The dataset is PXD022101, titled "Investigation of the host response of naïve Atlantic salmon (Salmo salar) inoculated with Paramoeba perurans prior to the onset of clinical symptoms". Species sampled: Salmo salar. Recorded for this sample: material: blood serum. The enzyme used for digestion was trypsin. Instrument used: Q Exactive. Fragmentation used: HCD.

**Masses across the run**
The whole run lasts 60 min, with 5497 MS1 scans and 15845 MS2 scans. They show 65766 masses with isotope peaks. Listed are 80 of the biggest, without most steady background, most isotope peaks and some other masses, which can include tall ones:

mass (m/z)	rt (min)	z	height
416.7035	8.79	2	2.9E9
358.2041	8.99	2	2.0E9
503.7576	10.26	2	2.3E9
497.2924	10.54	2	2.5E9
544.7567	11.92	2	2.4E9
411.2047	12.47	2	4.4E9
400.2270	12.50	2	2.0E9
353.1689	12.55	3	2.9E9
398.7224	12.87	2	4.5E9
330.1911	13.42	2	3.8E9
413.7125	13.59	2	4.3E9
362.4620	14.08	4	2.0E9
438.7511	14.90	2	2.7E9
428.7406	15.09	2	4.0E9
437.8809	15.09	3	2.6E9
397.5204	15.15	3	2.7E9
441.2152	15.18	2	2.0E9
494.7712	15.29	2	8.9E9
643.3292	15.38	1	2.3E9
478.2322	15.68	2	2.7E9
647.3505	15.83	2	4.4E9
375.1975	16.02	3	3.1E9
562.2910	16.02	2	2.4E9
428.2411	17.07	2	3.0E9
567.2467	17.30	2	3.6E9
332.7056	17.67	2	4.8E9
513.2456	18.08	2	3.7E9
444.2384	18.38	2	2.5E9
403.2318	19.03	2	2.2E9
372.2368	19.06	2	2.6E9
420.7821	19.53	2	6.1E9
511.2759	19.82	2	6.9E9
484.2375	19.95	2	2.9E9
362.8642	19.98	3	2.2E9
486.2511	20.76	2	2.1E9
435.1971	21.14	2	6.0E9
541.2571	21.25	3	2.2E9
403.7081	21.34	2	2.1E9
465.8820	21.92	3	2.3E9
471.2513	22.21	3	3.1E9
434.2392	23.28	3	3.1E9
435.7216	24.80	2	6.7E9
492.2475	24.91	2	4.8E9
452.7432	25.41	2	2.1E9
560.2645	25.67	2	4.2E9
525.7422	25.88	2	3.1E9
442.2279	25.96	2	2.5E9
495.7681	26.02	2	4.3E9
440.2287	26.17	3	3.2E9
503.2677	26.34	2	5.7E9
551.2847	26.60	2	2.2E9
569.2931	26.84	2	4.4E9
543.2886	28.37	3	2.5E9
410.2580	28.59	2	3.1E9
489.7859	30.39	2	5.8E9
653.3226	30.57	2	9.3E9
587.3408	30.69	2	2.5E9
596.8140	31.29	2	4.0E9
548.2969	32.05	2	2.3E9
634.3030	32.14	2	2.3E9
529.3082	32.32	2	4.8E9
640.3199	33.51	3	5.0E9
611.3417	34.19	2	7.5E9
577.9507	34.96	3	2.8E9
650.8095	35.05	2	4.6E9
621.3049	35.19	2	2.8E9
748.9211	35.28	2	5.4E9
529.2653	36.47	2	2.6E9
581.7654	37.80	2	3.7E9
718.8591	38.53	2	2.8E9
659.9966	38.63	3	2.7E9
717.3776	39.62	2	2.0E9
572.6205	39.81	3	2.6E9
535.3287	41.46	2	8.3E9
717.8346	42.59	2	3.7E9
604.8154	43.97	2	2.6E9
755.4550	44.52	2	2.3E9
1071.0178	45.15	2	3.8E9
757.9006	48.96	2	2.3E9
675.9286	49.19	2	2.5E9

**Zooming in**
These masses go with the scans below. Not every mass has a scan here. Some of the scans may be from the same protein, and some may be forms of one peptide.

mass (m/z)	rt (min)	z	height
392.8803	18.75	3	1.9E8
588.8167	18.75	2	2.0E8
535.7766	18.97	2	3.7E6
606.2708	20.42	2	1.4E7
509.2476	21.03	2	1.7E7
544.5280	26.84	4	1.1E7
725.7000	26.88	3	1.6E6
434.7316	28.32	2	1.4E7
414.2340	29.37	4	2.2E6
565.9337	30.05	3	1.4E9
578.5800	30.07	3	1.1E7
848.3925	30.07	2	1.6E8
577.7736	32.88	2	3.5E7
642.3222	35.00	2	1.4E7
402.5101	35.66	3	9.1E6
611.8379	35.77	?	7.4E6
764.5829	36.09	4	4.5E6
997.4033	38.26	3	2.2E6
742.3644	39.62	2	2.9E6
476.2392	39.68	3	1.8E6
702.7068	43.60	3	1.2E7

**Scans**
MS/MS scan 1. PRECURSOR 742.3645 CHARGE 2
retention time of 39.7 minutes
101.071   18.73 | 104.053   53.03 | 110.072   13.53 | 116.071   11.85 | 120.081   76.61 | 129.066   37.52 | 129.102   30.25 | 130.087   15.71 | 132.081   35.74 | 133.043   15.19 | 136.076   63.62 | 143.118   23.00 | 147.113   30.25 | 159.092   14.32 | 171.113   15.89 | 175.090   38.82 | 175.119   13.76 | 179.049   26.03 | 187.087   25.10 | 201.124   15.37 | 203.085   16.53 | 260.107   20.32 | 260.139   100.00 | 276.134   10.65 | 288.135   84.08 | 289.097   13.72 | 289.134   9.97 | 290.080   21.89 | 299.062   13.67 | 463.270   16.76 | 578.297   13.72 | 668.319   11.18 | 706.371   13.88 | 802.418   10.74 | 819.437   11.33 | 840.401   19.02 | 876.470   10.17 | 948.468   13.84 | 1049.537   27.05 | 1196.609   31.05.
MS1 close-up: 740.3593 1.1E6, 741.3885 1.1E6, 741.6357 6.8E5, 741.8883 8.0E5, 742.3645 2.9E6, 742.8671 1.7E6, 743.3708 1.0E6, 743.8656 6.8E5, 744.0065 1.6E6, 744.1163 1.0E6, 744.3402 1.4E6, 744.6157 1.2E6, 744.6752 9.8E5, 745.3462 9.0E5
Peak identities:
y1 +K	147.113
y3 +K(cam)M	463.270
y4 +D	578.297
y6 +QL	819.437
y7 +E	948.468
y8 +T	1049.537
y9 +F	1196.609
b2 +TW	288.135
y1-H2O	129.102
y1-NH3	130.087
y6-NH3	802.418
a2	260.139
imm(Q)	101.071
imm(M)	104.053
imm(F)	120.081
imm(W)	159.092
Putative peptide: TWFTEQLDK(cam)MK - 70% / something else - 30%

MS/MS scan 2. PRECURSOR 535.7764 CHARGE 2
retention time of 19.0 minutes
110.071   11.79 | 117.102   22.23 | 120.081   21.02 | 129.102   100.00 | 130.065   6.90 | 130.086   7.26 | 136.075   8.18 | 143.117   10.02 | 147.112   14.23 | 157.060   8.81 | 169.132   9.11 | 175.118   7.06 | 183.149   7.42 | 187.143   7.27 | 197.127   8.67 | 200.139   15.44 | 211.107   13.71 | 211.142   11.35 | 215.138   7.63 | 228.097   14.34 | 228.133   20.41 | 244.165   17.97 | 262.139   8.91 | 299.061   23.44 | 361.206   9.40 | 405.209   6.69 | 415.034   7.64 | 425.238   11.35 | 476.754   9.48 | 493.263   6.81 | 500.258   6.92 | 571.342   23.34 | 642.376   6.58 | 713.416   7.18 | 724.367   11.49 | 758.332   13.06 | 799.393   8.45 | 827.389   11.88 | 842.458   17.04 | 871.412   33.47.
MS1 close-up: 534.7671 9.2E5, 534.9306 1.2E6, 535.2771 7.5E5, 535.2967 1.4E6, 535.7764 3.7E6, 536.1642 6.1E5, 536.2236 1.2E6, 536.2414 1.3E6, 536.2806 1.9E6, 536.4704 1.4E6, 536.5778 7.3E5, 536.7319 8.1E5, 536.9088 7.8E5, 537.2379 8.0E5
Peak identities:
y1 +K	147.112
y2 +P	244.165
y6	758.332
y7 +I	871.412
y8²⁺ +K	500.258
b2 +AK	200.139
b7	827.389
y1-H2O	129.102
y1-NH3	130.086
a7	799.393
imm(F)	120.081
Putative peptide: AKIDETFPK with a sodium ion in place of a proton (+21.982 Da) (unlocalised) - 90%

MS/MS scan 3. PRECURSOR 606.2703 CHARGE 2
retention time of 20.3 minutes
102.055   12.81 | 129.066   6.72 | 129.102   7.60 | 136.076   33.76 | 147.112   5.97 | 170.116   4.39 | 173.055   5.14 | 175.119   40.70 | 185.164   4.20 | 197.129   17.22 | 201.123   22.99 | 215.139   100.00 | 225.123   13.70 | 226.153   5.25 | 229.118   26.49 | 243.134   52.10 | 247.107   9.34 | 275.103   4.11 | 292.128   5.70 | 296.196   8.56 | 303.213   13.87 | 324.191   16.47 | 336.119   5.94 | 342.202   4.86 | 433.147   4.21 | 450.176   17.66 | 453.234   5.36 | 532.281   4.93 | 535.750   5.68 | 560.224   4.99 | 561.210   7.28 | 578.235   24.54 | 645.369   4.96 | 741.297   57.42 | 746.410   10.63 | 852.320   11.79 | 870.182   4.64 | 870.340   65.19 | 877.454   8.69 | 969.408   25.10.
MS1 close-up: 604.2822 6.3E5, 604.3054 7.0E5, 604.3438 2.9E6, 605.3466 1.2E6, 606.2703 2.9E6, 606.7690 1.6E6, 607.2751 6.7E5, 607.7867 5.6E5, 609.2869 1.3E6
Peak identities:
y1 +R	175.119
y3 +C(cam)D	450.176
y4 +Q	578.235
y5 +Y	741.297
y6 +E	870.340
y7 +V	969.408
b2 +EL	243.134
b3 +V	342.202
y3-NH3	433.147
y4-H2O	560.224
y4-NH3	561.210
b2-H2O	225.123
b3-H2O	324.191
b4-H2O	453.234
a1	102.055
a2	215.139
int. VE-CO	201.123
int. VE	229.118
int. YQ	292.128
imm(Y)	136.076
Putative peptide: ELVEYQC(cam)DR - 99%

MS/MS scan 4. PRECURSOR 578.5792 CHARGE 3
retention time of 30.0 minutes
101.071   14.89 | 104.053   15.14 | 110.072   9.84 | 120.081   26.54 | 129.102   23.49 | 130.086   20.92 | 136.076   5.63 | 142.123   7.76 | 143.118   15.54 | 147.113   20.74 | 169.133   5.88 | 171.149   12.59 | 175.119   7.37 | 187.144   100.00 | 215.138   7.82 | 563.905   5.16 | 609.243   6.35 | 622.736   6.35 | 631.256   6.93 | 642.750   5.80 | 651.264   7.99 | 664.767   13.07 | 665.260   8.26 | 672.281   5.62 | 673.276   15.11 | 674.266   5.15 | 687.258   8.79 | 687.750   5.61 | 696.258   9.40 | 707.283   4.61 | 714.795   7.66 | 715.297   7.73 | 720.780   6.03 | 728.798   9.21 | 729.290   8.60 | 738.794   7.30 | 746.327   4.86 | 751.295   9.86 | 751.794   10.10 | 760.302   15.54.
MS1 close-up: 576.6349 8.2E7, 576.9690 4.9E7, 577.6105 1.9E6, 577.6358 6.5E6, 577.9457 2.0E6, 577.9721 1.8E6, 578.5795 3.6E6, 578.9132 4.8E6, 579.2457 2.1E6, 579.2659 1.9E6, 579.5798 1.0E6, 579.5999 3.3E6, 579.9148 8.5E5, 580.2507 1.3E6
Peak identities:
y1 +K	147.113
y12²⁺	760.302
b2 +TI	215.138
b11²⁺	664.767
b12²⁺ +Q	728.798
y1-H2O	129.102
y1-NH3	130.086
y11-NH3²⁺	687.258
y12-H2O²⁺	751.295
y12-NH3²⁺	751.794
a2	187.144
imm(Q)	101.071
imm(M)	104.053
imm(H)	110.072
imm(F)	120.081
Putative peptide: TIEEHFTNFGNQMK with a calcium ion in place of two protons (+37.947 Da) (unlocalised) - 40% / something else - 60%

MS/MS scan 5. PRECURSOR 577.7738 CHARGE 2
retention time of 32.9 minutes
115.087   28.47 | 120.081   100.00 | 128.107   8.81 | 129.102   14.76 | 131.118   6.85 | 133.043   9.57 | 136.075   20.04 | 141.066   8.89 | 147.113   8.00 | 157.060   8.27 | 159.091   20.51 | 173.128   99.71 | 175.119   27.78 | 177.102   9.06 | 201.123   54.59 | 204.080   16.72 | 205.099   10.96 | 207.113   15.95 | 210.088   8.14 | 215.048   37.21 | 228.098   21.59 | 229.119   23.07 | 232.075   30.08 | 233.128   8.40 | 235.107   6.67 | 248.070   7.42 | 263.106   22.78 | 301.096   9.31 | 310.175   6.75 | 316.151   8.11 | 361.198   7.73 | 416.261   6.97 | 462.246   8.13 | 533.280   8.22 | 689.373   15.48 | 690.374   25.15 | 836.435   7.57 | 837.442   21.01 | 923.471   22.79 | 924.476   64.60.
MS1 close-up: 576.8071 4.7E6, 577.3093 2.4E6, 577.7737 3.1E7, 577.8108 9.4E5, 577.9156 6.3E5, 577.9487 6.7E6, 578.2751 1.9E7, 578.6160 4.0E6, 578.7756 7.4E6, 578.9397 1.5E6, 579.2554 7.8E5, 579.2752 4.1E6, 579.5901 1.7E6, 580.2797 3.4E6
Peak identities:
y1 +R	175.119
y2 +W	361.198
y3 +T	462.246
y5 +IN	689.373
y6 +F	836.435
y7 +S	923.471
b2 +AC(cam)	232.075
b3-H2O	301.096
a2	204.080
imm(F)	120.081
imm(C(cam))	133.043
imm(W)	159.091
Putative peptide: AC(cam)SFINTWR - 99%

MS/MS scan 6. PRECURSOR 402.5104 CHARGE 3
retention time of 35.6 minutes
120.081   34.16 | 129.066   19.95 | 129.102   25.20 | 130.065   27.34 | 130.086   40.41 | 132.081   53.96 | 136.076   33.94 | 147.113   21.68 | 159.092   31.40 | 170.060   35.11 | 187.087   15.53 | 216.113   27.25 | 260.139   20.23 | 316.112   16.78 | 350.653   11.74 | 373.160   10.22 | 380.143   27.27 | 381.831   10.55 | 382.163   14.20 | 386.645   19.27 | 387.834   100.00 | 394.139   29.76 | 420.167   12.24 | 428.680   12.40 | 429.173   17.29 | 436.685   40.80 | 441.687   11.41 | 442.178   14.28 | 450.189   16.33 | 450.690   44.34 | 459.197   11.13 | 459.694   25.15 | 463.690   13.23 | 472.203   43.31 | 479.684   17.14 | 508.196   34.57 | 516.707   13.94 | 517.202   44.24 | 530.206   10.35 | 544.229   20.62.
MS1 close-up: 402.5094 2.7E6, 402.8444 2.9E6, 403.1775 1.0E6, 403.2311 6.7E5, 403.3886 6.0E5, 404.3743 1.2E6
Peak identities: no ion series assigned
Putative peptide: unassigned

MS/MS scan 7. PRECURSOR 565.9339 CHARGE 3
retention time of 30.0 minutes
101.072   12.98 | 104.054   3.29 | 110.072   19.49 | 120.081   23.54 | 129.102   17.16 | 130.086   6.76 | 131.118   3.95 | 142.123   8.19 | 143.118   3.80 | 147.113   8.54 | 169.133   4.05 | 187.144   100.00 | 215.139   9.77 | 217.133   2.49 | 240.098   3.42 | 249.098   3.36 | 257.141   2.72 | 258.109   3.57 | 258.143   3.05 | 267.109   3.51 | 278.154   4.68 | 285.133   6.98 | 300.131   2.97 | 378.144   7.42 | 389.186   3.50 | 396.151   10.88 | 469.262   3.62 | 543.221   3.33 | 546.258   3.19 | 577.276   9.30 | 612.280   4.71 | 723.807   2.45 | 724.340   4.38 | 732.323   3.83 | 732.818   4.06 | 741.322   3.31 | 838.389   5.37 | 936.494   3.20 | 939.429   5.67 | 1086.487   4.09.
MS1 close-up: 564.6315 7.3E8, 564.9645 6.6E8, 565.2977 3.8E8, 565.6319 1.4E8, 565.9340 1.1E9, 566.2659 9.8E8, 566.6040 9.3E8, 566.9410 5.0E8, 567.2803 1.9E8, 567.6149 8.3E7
Peak identities:
y1 +K	147.113
y2 +M	278.154
y5 +GNQ	577.276
y6 +F	724.340
y7 +N	838.389
y8 +T	939.429
y9 +F	1086.487
y10²⁺ +H	612.280
y12²⁺ +EE	741.322
b2 +TI	215.139
y1-H2O	129.102
y1-NH3	130.086
y3-NH3	389.186
y12-H2O²⁺	732.323
y12-NH3²⁺	732.818
a2	187.144
int. EH-H2O	249.098
int. EH	267.109
int. HF	285.133
int. GNQ	300.131
int. EEH	396.151
int. EEHF	543.221
imm(Q)	101.072
imm(M)	104.054
imm(H)	110.072
imm(F)	120.081
Putative peptide: TIEEHFTNFGNQMK - 99%

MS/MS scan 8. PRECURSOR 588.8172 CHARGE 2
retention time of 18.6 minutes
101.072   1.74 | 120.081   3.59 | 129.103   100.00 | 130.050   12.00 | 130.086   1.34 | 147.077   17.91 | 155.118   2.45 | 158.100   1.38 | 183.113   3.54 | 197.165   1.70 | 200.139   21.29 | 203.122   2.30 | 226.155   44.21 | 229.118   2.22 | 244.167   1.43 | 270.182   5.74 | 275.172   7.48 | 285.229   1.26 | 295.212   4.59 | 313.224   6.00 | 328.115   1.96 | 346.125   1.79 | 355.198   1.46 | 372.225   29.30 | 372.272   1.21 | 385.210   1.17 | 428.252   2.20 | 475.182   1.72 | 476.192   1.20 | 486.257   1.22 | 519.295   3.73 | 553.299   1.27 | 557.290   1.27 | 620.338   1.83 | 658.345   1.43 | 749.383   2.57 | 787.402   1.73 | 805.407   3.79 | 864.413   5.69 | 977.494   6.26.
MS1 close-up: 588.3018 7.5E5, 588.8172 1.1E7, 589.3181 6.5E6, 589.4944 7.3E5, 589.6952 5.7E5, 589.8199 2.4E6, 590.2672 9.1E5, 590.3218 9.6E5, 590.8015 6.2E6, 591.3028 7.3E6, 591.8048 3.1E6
Relative to scan 2, the neutral mass is about 106.08 Da heavier. Recurring here: scan 2's b2. Moved by the same mass, divided by the ion's charge: that scan's y6 to 864.413 (y7 here), y7 to 977.494 (y8 here), y8²⁺ to 553.299 (y9²⁺ here).
Peak identities:
y1 +Q	147.077
y2 +K	275.172
y3 +P	372.225
y4 +F	519.295
y5 +T	620.338
y6 +E	749.383
y7 +D	864.413
y8 +I	977.494
y9²⁺ +K	553.299
b2 +AK	200.139
b3 +I	313.224
b4 +D	428.252
b5 +E	557.290
b6 +T	658.345
b7 +F	805.407
y1-NH3	130.050
y3-NH3	355.198
b2-NH3	183.113
b3-H2O	295.212
b7-H2O	787.402
a3	285.229
int. PK	226.155
int. ID	229.118
int. DET-H2O	328.115
int. DET	346.125
int. KIDE	486.257
imm(Q)	101.072
imm(F)	120.081
Putative peptide: AKIDETFPKQ - 99%

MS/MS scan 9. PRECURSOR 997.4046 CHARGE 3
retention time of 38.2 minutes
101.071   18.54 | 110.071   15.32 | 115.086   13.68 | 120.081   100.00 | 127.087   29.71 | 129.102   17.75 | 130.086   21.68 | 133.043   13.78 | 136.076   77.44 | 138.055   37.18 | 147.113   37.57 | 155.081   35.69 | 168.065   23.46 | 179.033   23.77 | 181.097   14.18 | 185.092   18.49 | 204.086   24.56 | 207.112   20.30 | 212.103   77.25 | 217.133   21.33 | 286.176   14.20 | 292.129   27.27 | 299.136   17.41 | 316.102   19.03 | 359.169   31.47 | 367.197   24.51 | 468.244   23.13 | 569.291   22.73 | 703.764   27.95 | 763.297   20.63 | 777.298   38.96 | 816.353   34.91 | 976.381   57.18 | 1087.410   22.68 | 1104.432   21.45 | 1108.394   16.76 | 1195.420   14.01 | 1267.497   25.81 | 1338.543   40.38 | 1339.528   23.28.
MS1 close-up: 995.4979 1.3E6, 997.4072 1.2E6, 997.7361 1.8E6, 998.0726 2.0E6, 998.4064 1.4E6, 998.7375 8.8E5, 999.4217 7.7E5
Peak identities:
y1 +K	147.113
y3 +GY	367.197
y4 +T	468.244
y5 +T	569.291
y7 +SC(cam)	816.353
y8 +C(cam)	976.381
y9 +Q	1104.432
y10 +Y	1267.497
y11 +A	1338.543
b2 +GP	155.081
b9	1108.394
b10 +S	1195.420
b12²⁺ +PN	703.764
b13²⁺ +F	777.298
y1-H2O	129.102
y1-NH3	130.086
y9-NH3	1087.410
a2	127.087
int. SP	185.092
int. PN	212.103
int. YQ	292.129
int. SPN	299.136
int. PNF	359.169
imm(Q)	101.071
imm(H)	110.071
imm(F)	120.081
imm(C(cam))	133.043
imm(Y)	136.076
Putative peptide: GPFSC(cam)DHFC(cam)SPNFVAYQC(cam)SC(cam)TTGYK - 99%

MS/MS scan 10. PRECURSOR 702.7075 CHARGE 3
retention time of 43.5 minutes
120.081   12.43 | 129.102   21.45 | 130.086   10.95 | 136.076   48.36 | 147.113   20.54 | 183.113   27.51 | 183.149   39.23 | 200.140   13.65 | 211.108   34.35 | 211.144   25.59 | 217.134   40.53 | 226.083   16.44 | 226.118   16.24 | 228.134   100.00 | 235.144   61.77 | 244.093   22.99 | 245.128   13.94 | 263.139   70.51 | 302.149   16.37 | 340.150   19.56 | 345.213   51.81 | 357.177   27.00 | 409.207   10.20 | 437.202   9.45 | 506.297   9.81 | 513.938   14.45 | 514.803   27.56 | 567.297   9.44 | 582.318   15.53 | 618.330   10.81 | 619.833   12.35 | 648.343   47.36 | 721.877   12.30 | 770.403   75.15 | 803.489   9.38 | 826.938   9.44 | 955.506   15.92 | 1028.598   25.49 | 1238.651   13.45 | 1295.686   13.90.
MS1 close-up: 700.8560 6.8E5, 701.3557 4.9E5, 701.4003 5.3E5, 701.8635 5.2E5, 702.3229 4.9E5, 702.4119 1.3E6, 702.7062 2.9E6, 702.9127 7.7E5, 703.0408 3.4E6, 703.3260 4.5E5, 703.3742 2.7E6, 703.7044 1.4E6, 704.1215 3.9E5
Peak identities:
y1 +K	147.113
y3 +PT	345.213
y5 +C(cam)L	618.330
y8 +SHL	955.506
y11²⁺ +PSV	619.833
y12 +G	1295.686
y12²⁺	648.343
y13²⁺ +F	721.877
y14²⁺ +P	770.403
y15²⁺ +L	826.938
b2 +LN	228.134
b3 +E	357.177
b12	1238.651
y1-H2O	129.102
y1-NH3	130.086
b2-NH3	211.108
b3-NH3	340.150
b4-NH3	437.202
a2	200.140
int. PL-CO	183.149
int. PL	211.144
int. PF-CO	217.134
int. NE-H2O	226.083
int. NE	244.093
int. PF	245.128
int. PFG	302.149
imm(F)	120.081
Putative peptide: LNEPLPFGPSVSHLC(cam)LPTK - 99%

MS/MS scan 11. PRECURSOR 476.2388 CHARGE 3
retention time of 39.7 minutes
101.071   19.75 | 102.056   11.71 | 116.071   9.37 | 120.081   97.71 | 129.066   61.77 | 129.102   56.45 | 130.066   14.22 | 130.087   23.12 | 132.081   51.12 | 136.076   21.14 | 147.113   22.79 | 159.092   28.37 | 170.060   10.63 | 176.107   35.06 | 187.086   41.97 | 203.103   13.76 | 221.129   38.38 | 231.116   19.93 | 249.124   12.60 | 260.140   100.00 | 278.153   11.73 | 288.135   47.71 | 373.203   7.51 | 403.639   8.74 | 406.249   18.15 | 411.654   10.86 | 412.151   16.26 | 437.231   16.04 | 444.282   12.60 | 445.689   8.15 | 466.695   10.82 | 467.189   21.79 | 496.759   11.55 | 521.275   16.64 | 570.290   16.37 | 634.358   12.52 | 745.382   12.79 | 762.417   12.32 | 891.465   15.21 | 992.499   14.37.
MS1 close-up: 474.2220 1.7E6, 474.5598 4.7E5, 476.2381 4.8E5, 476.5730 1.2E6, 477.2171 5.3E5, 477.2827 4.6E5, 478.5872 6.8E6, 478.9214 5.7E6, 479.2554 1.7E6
Peak identities:
y1 +K	147.113
y2 +M	278.153
y3 +K	406.249
y4 +D	521.275
y5 +L	634.358
y6 +Q	762.417
y7 +E	891.465
y8 +T	992.499
y8²⁺	496.759
y9²⁺ +F	570.290
b2 +TW	288.135
y1-H2O	129.102
y1-NH3	130.087
y6-NH3	745.382
y6-NH3²⁺	373.203
y7-H2O²⁺	437.231
a2	260.140
int. FT-CO	221.129
int. FT	249.124
imm(Q)	101.071
imm(E)	102.056
imm(F)	120.081
imm(W)	159.092
Putative peptide: TWFTEQLDKMK - 99%

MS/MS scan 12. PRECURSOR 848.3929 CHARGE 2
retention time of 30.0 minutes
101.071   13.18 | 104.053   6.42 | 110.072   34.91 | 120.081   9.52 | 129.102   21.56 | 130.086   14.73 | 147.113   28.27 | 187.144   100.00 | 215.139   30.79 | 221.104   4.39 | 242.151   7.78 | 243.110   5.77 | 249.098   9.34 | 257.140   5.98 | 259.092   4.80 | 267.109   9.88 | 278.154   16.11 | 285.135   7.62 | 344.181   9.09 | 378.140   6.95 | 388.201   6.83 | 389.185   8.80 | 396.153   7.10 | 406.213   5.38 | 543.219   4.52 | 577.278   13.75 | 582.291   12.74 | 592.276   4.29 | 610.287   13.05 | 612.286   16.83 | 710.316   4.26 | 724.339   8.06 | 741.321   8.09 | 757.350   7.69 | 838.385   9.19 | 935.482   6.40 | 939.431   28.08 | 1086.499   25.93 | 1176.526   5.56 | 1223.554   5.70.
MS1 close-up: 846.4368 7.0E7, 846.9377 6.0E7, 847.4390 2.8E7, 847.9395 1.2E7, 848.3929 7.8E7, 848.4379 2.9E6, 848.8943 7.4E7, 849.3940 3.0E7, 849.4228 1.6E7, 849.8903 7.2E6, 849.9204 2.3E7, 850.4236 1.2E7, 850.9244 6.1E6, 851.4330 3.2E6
Same neutral mass as scan 7, at another charge and at about the same time. The peaks in common include that scan's y2, y5, y6, y7, y8, y9, y10²⁺ and y12²⁺.
Peak identities:
y1 +K	147.113
y2 +M	278.154
y3 +Q	406.213
y5 +GN	577.278
y6 +F	724.339
y7 +N	838.385
y8 +T	939.431
y9 +F	1086.499
y10 +H	1223.554
y10²⁺	612.286
y12²⁺ +EE	741.321
b2 +TI	215.139
b3 +E	344.181
b5 +EH	610.287
b6 +F	757.350
b10	1176.526
y1-H2O	129.102
y1-NH3	130.086
y3-H2O	388.201
y3-NH3	389.185
b5-H2O	592.276
a2	187.144
a5	582.291
int. NQ	243.110
int. EH-H2O	249.098
int. HF-CO	257.140
int. EE	259.092
int. EH	267.109
int. HF	285.135
int. EEH-H2O	378.140
int. EEH	396.153
int. EEHF	543.219
imm(Q)	101.071
imm(M)	104.053
imm(H)	110.072
imm(F)	120.081
Putative peptide: TIEEHFTNFGNQMK - 99%

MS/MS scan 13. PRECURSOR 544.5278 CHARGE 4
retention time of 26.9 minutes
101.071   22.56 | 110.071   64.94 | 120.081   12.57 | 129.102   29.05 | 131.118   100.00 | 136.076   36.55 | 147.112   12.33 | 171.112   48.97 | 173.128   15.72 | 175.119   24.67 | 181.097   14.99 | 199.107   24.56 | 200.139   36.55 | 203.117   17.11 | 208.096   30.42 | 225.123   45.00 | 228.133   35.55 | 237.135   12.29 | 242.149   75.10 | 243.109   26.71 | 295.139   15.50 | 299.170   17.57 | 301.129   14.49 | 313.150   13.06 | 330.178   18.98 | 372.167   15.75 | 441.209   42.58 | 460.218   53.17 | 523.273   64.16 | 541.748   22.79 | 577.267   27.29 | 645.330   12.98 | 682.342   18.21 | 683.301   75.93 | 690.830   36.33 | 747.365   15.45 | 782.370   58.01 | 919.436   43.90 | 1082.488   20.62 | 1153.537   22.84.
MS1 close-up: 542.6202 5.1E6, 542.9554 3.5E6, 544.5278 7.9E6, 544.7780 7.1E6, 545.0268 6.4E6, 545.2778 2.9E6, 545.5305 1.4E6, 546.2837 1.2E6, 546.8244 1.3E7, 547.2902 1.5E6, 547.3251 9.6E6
Peak identities:
y1 +R	175.119
y4 +PHN	523.273
y5 +C(cam)	683.301
y6 +V	782.370
y7 +H	919.436
y7²⁺	460.218
y8 +Y	1082.488
y8²⁺	541.748
y9 +A	1153.537
y9²⁺	577.267
y11²⁺ +NI	690.830
y12²⁺ +I	747.365
b2 +LQ	242.149
b6	682.342
b2-NH3	225.123
int. PT-CO	171.112
int. PT-H2O	181.097
int. PT	199.107
int. IN-CO	200.139
int. IN	228.133
int. HV	237.135
int. NQ	243.109
int. PTN-H2O	295.139
int. NIA	299.170
int. YH	301.129
int. PTN	313.150
int. AYH	372.167
int. QPTN	441.209
imm(Q)	101.071
imm(H)	110.071
imm(Y)	136.076
Putative peptide: LQPTNQINIAYHVC(cam)PHNR - 99%

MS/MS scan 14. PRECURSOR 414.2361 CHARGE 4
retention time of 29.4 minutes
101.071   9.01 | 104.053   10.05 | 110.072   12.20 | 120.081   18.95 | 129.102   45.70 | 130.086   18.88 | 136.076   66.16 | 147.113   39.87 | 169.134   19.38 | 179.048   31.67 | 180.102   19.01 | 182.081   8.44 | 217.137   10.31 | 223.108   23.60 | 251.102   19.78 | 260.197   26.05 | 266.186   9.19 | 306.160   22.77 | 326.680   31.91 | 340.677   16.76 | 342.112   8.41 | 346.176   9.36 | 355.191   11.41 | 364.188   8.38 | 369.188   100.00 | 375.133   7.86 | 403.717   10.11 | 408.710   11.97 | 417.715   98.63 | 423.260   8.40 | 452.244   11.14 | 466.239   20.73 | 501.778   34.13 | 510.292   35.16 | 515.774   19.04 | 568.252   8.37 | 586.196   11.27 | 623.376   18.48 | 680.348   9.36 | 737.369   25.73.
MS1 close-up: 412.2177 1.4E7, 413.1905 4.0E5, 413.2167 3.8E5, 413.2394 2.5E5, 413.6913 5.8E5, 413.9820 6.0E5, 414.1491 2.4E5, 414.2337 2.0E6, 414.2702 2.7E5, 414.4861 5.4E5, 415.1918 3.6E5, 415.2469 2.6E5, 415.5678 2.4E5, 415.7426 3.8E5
Peak identities:
y1 +K	147.113
y2 +L	260.197
y3 +Y	423.260
y4 +S	510.292
y5 +L	623.376
b6	680.348
b6²⁺	340.677
b7 +G	737.369
b7²⁺	369.188
b8²⁺ +P	417.715
b9²⁺ +P	466.239
b10²⁺ +V	515.774
y1-H2O	129.102
y1-NH3	130.086
b8-H2O²⁺	408.710
int. SY-CO	223.108
int. SY	251.102
int. LSY-H2O	346.176
int. LSY	364.188
imm(H)	110.072
imm(Y)	136.076
Putative peptide: LRGESHGPPVLSYLK isolated at M+1 - 99%

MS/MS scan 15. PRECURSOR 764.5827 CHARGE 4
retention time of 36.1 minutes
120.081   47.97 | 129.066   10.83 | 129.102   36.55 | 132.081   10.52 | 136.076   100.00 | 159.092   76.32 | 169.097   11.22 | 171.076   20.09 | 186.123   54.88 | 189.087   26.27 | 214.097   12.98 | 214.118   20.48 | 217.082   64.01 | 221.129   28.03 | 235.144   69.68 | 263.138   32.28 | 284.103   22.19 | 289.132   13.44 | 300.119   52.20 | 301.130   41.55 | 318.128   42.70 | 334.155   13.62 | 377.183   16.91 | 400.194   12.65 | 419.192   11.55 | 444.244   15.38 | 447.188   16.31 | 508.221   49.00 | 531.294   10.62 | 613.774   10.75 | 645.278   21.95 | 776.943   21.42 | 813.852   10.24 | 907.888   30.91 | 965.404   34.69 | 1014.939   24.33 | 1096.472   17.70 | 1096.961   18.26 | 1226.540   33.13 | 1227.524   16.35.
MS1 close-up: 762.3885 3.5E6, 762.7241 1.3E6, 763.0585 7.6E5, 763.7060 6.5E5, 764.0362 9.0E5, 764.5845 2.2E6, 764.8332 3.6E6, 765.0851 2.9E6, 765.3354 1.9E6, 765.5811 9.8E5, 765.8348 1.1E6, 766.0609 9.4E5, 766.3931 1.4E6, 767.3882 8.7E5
Peak identities:
y5	508.221
y6 +H	645.278
y11	1226.540
y11²⁺	613.774
y16²⁺	907.888
y17²⁺ +D	965.404
y18²⁺ +V	1014.939
y19²⁺ +Y	1096.472
b2 +TD	217.082
b3 +T	318.128
y1-H2O	129.102
y2-H2O	289.132
b3-H2O	300.119
b4-H2O	447.188
a2	189.087
int. NV-CO	186.123
int. NV	214.118
int. VY-CO	235.144
int. VY	263.138
int. WN	301.130
int. FW	334.155
int. NVY	377.183
imm(F)	120.081
imm(Y)	136.076
imm(W)	159.092
Putative peptide: TDTFWNVYVDGDQC(cam)KPNPC(cam)LHGGSC(cam)K - 90%

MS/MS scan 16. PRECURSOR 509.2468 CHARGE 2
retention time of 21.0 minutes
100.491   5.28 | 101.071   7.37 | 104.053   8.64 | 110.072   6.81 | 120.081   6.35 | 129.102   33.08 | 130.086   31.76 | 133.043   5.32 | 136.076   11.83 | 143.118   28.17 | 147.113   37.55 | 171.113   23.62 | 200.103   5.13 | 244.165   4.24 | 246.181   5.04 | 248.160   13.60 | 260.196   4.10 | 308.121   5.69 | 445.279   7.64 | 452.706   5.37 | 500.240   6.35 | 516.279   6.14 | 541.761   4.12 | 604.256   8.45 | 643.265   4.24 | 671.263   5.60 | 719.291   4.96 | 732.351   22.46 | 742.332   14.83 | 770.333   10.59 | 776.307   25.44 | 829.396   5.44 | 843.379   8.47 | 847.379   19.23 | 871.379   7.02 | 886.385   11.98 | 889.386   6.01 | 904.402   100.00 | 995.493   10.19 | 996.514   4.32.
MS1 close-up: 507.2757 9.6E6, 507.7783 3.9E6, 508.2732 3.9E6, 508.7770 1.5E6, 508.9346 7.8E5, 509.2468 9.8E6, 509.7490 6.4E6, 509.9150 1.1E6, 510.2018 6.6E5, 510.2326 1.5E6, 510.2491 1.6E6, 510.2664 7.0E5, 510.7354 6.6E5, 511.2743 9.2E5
Peak identities:
y1 +K	147.113
y2 +T	248.160
y7	847.379
y8 +G	904.402
y8²⁺	452.706
b2 +IG	171.113
b3 +D(na)	308.121
b6 +SEF	671.263
b7 +V	770.333
b8 +T	871.379
y1-H2O	129.102
y1-NH3	130.086
y8-H2O	886.385
a2	143.118
a6	643.265
p-H2O²⁺	500.240
imm(F)	120.081
Putative peptide: IGDSEFVTK + a sodium ion in place of a proton (+21.982 Da) (site open) - 90%

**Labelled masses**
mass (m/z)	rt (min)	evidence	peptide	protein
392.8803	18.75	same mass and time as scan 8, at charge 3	AKIDETFPKQ	apoc1
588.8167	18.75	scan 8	AKIDETFPKQ	apoc1
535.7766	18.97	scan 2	AKIDETFPK plus a sodium ion in place of a proton (+21.982 Da), site not determined	apoc1
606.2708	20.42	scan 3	ELVEYQC(cam)DR	C4b-binding protein alpha chain-like isoform X1 (A0ABM3FA09)
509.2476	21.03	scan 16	IGDSEFVTK plus a sodium ion in place of a proton (+21.982 Da), site not determined	apoc1
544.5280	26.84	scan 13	LQPTNQINIAYHVC(cam)PHNR	prozb
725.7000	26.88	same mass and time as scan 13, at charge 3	LQPTNQINIAYHVC(cam)PHNR	prozb
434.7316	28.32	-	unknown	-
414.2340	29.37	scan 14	LRGESHGPPVLSYLK isolated at M+1	prozb
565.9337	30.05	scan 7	TIEEHFTNFGNQMK	apoc1
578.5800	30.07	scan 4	TIEEHFTNFGNQMK + a calcium ion in place of two protons (+37.947 Da) (site open) (only a guess)	apoc1, if the peptide is right
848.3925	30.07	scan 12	TIEEHFTNFGNQMK	apoc1
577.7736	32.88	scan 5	AC(cam)SFINTWR	Zona pellucida sperm-binding protein 3 (A0A1S3KPB9)
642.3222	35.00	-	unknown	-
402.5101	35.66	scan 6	unknown	-
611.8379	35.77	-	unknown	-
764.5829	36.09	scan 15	TDTFWNVYVDGDQC(cam)KPNPC(cam)LHGGSC(cam)K	prozb
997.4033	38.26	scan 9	GPFSC(cam)DHFC(cam)SPNFVAYQC(cam)SC(cam)TTGYK	prozb
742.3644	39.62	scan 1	TWFTEQLDK(cam)MK (uncertain)	apoc1, if the peptide is right
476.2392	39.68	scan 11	TWFTEQLDKMK	apoc1
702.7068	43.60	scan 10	LNEPLPFGPSVSHLC(cam)LPTK	prozb

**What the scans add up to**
- Scans 2, 7, 8, 11, 12 and 16: 5 peptides of Apolipoprotein C-I (apoc1, A0A1S3N6L4). These scans cover residues 26-39, 56-64 and 67-87 of its 87 residues. Scans 1 and 4 may belong here too.
- Scans 9, 10, 13, 14 and 15: 5 peptides of Vitamin K-dependent protein Z (prozb, A0A1S3MXU2). These scans cover residues 85-110, 140-164, 183-200, 279-297 and 319-333 of its 452 residues.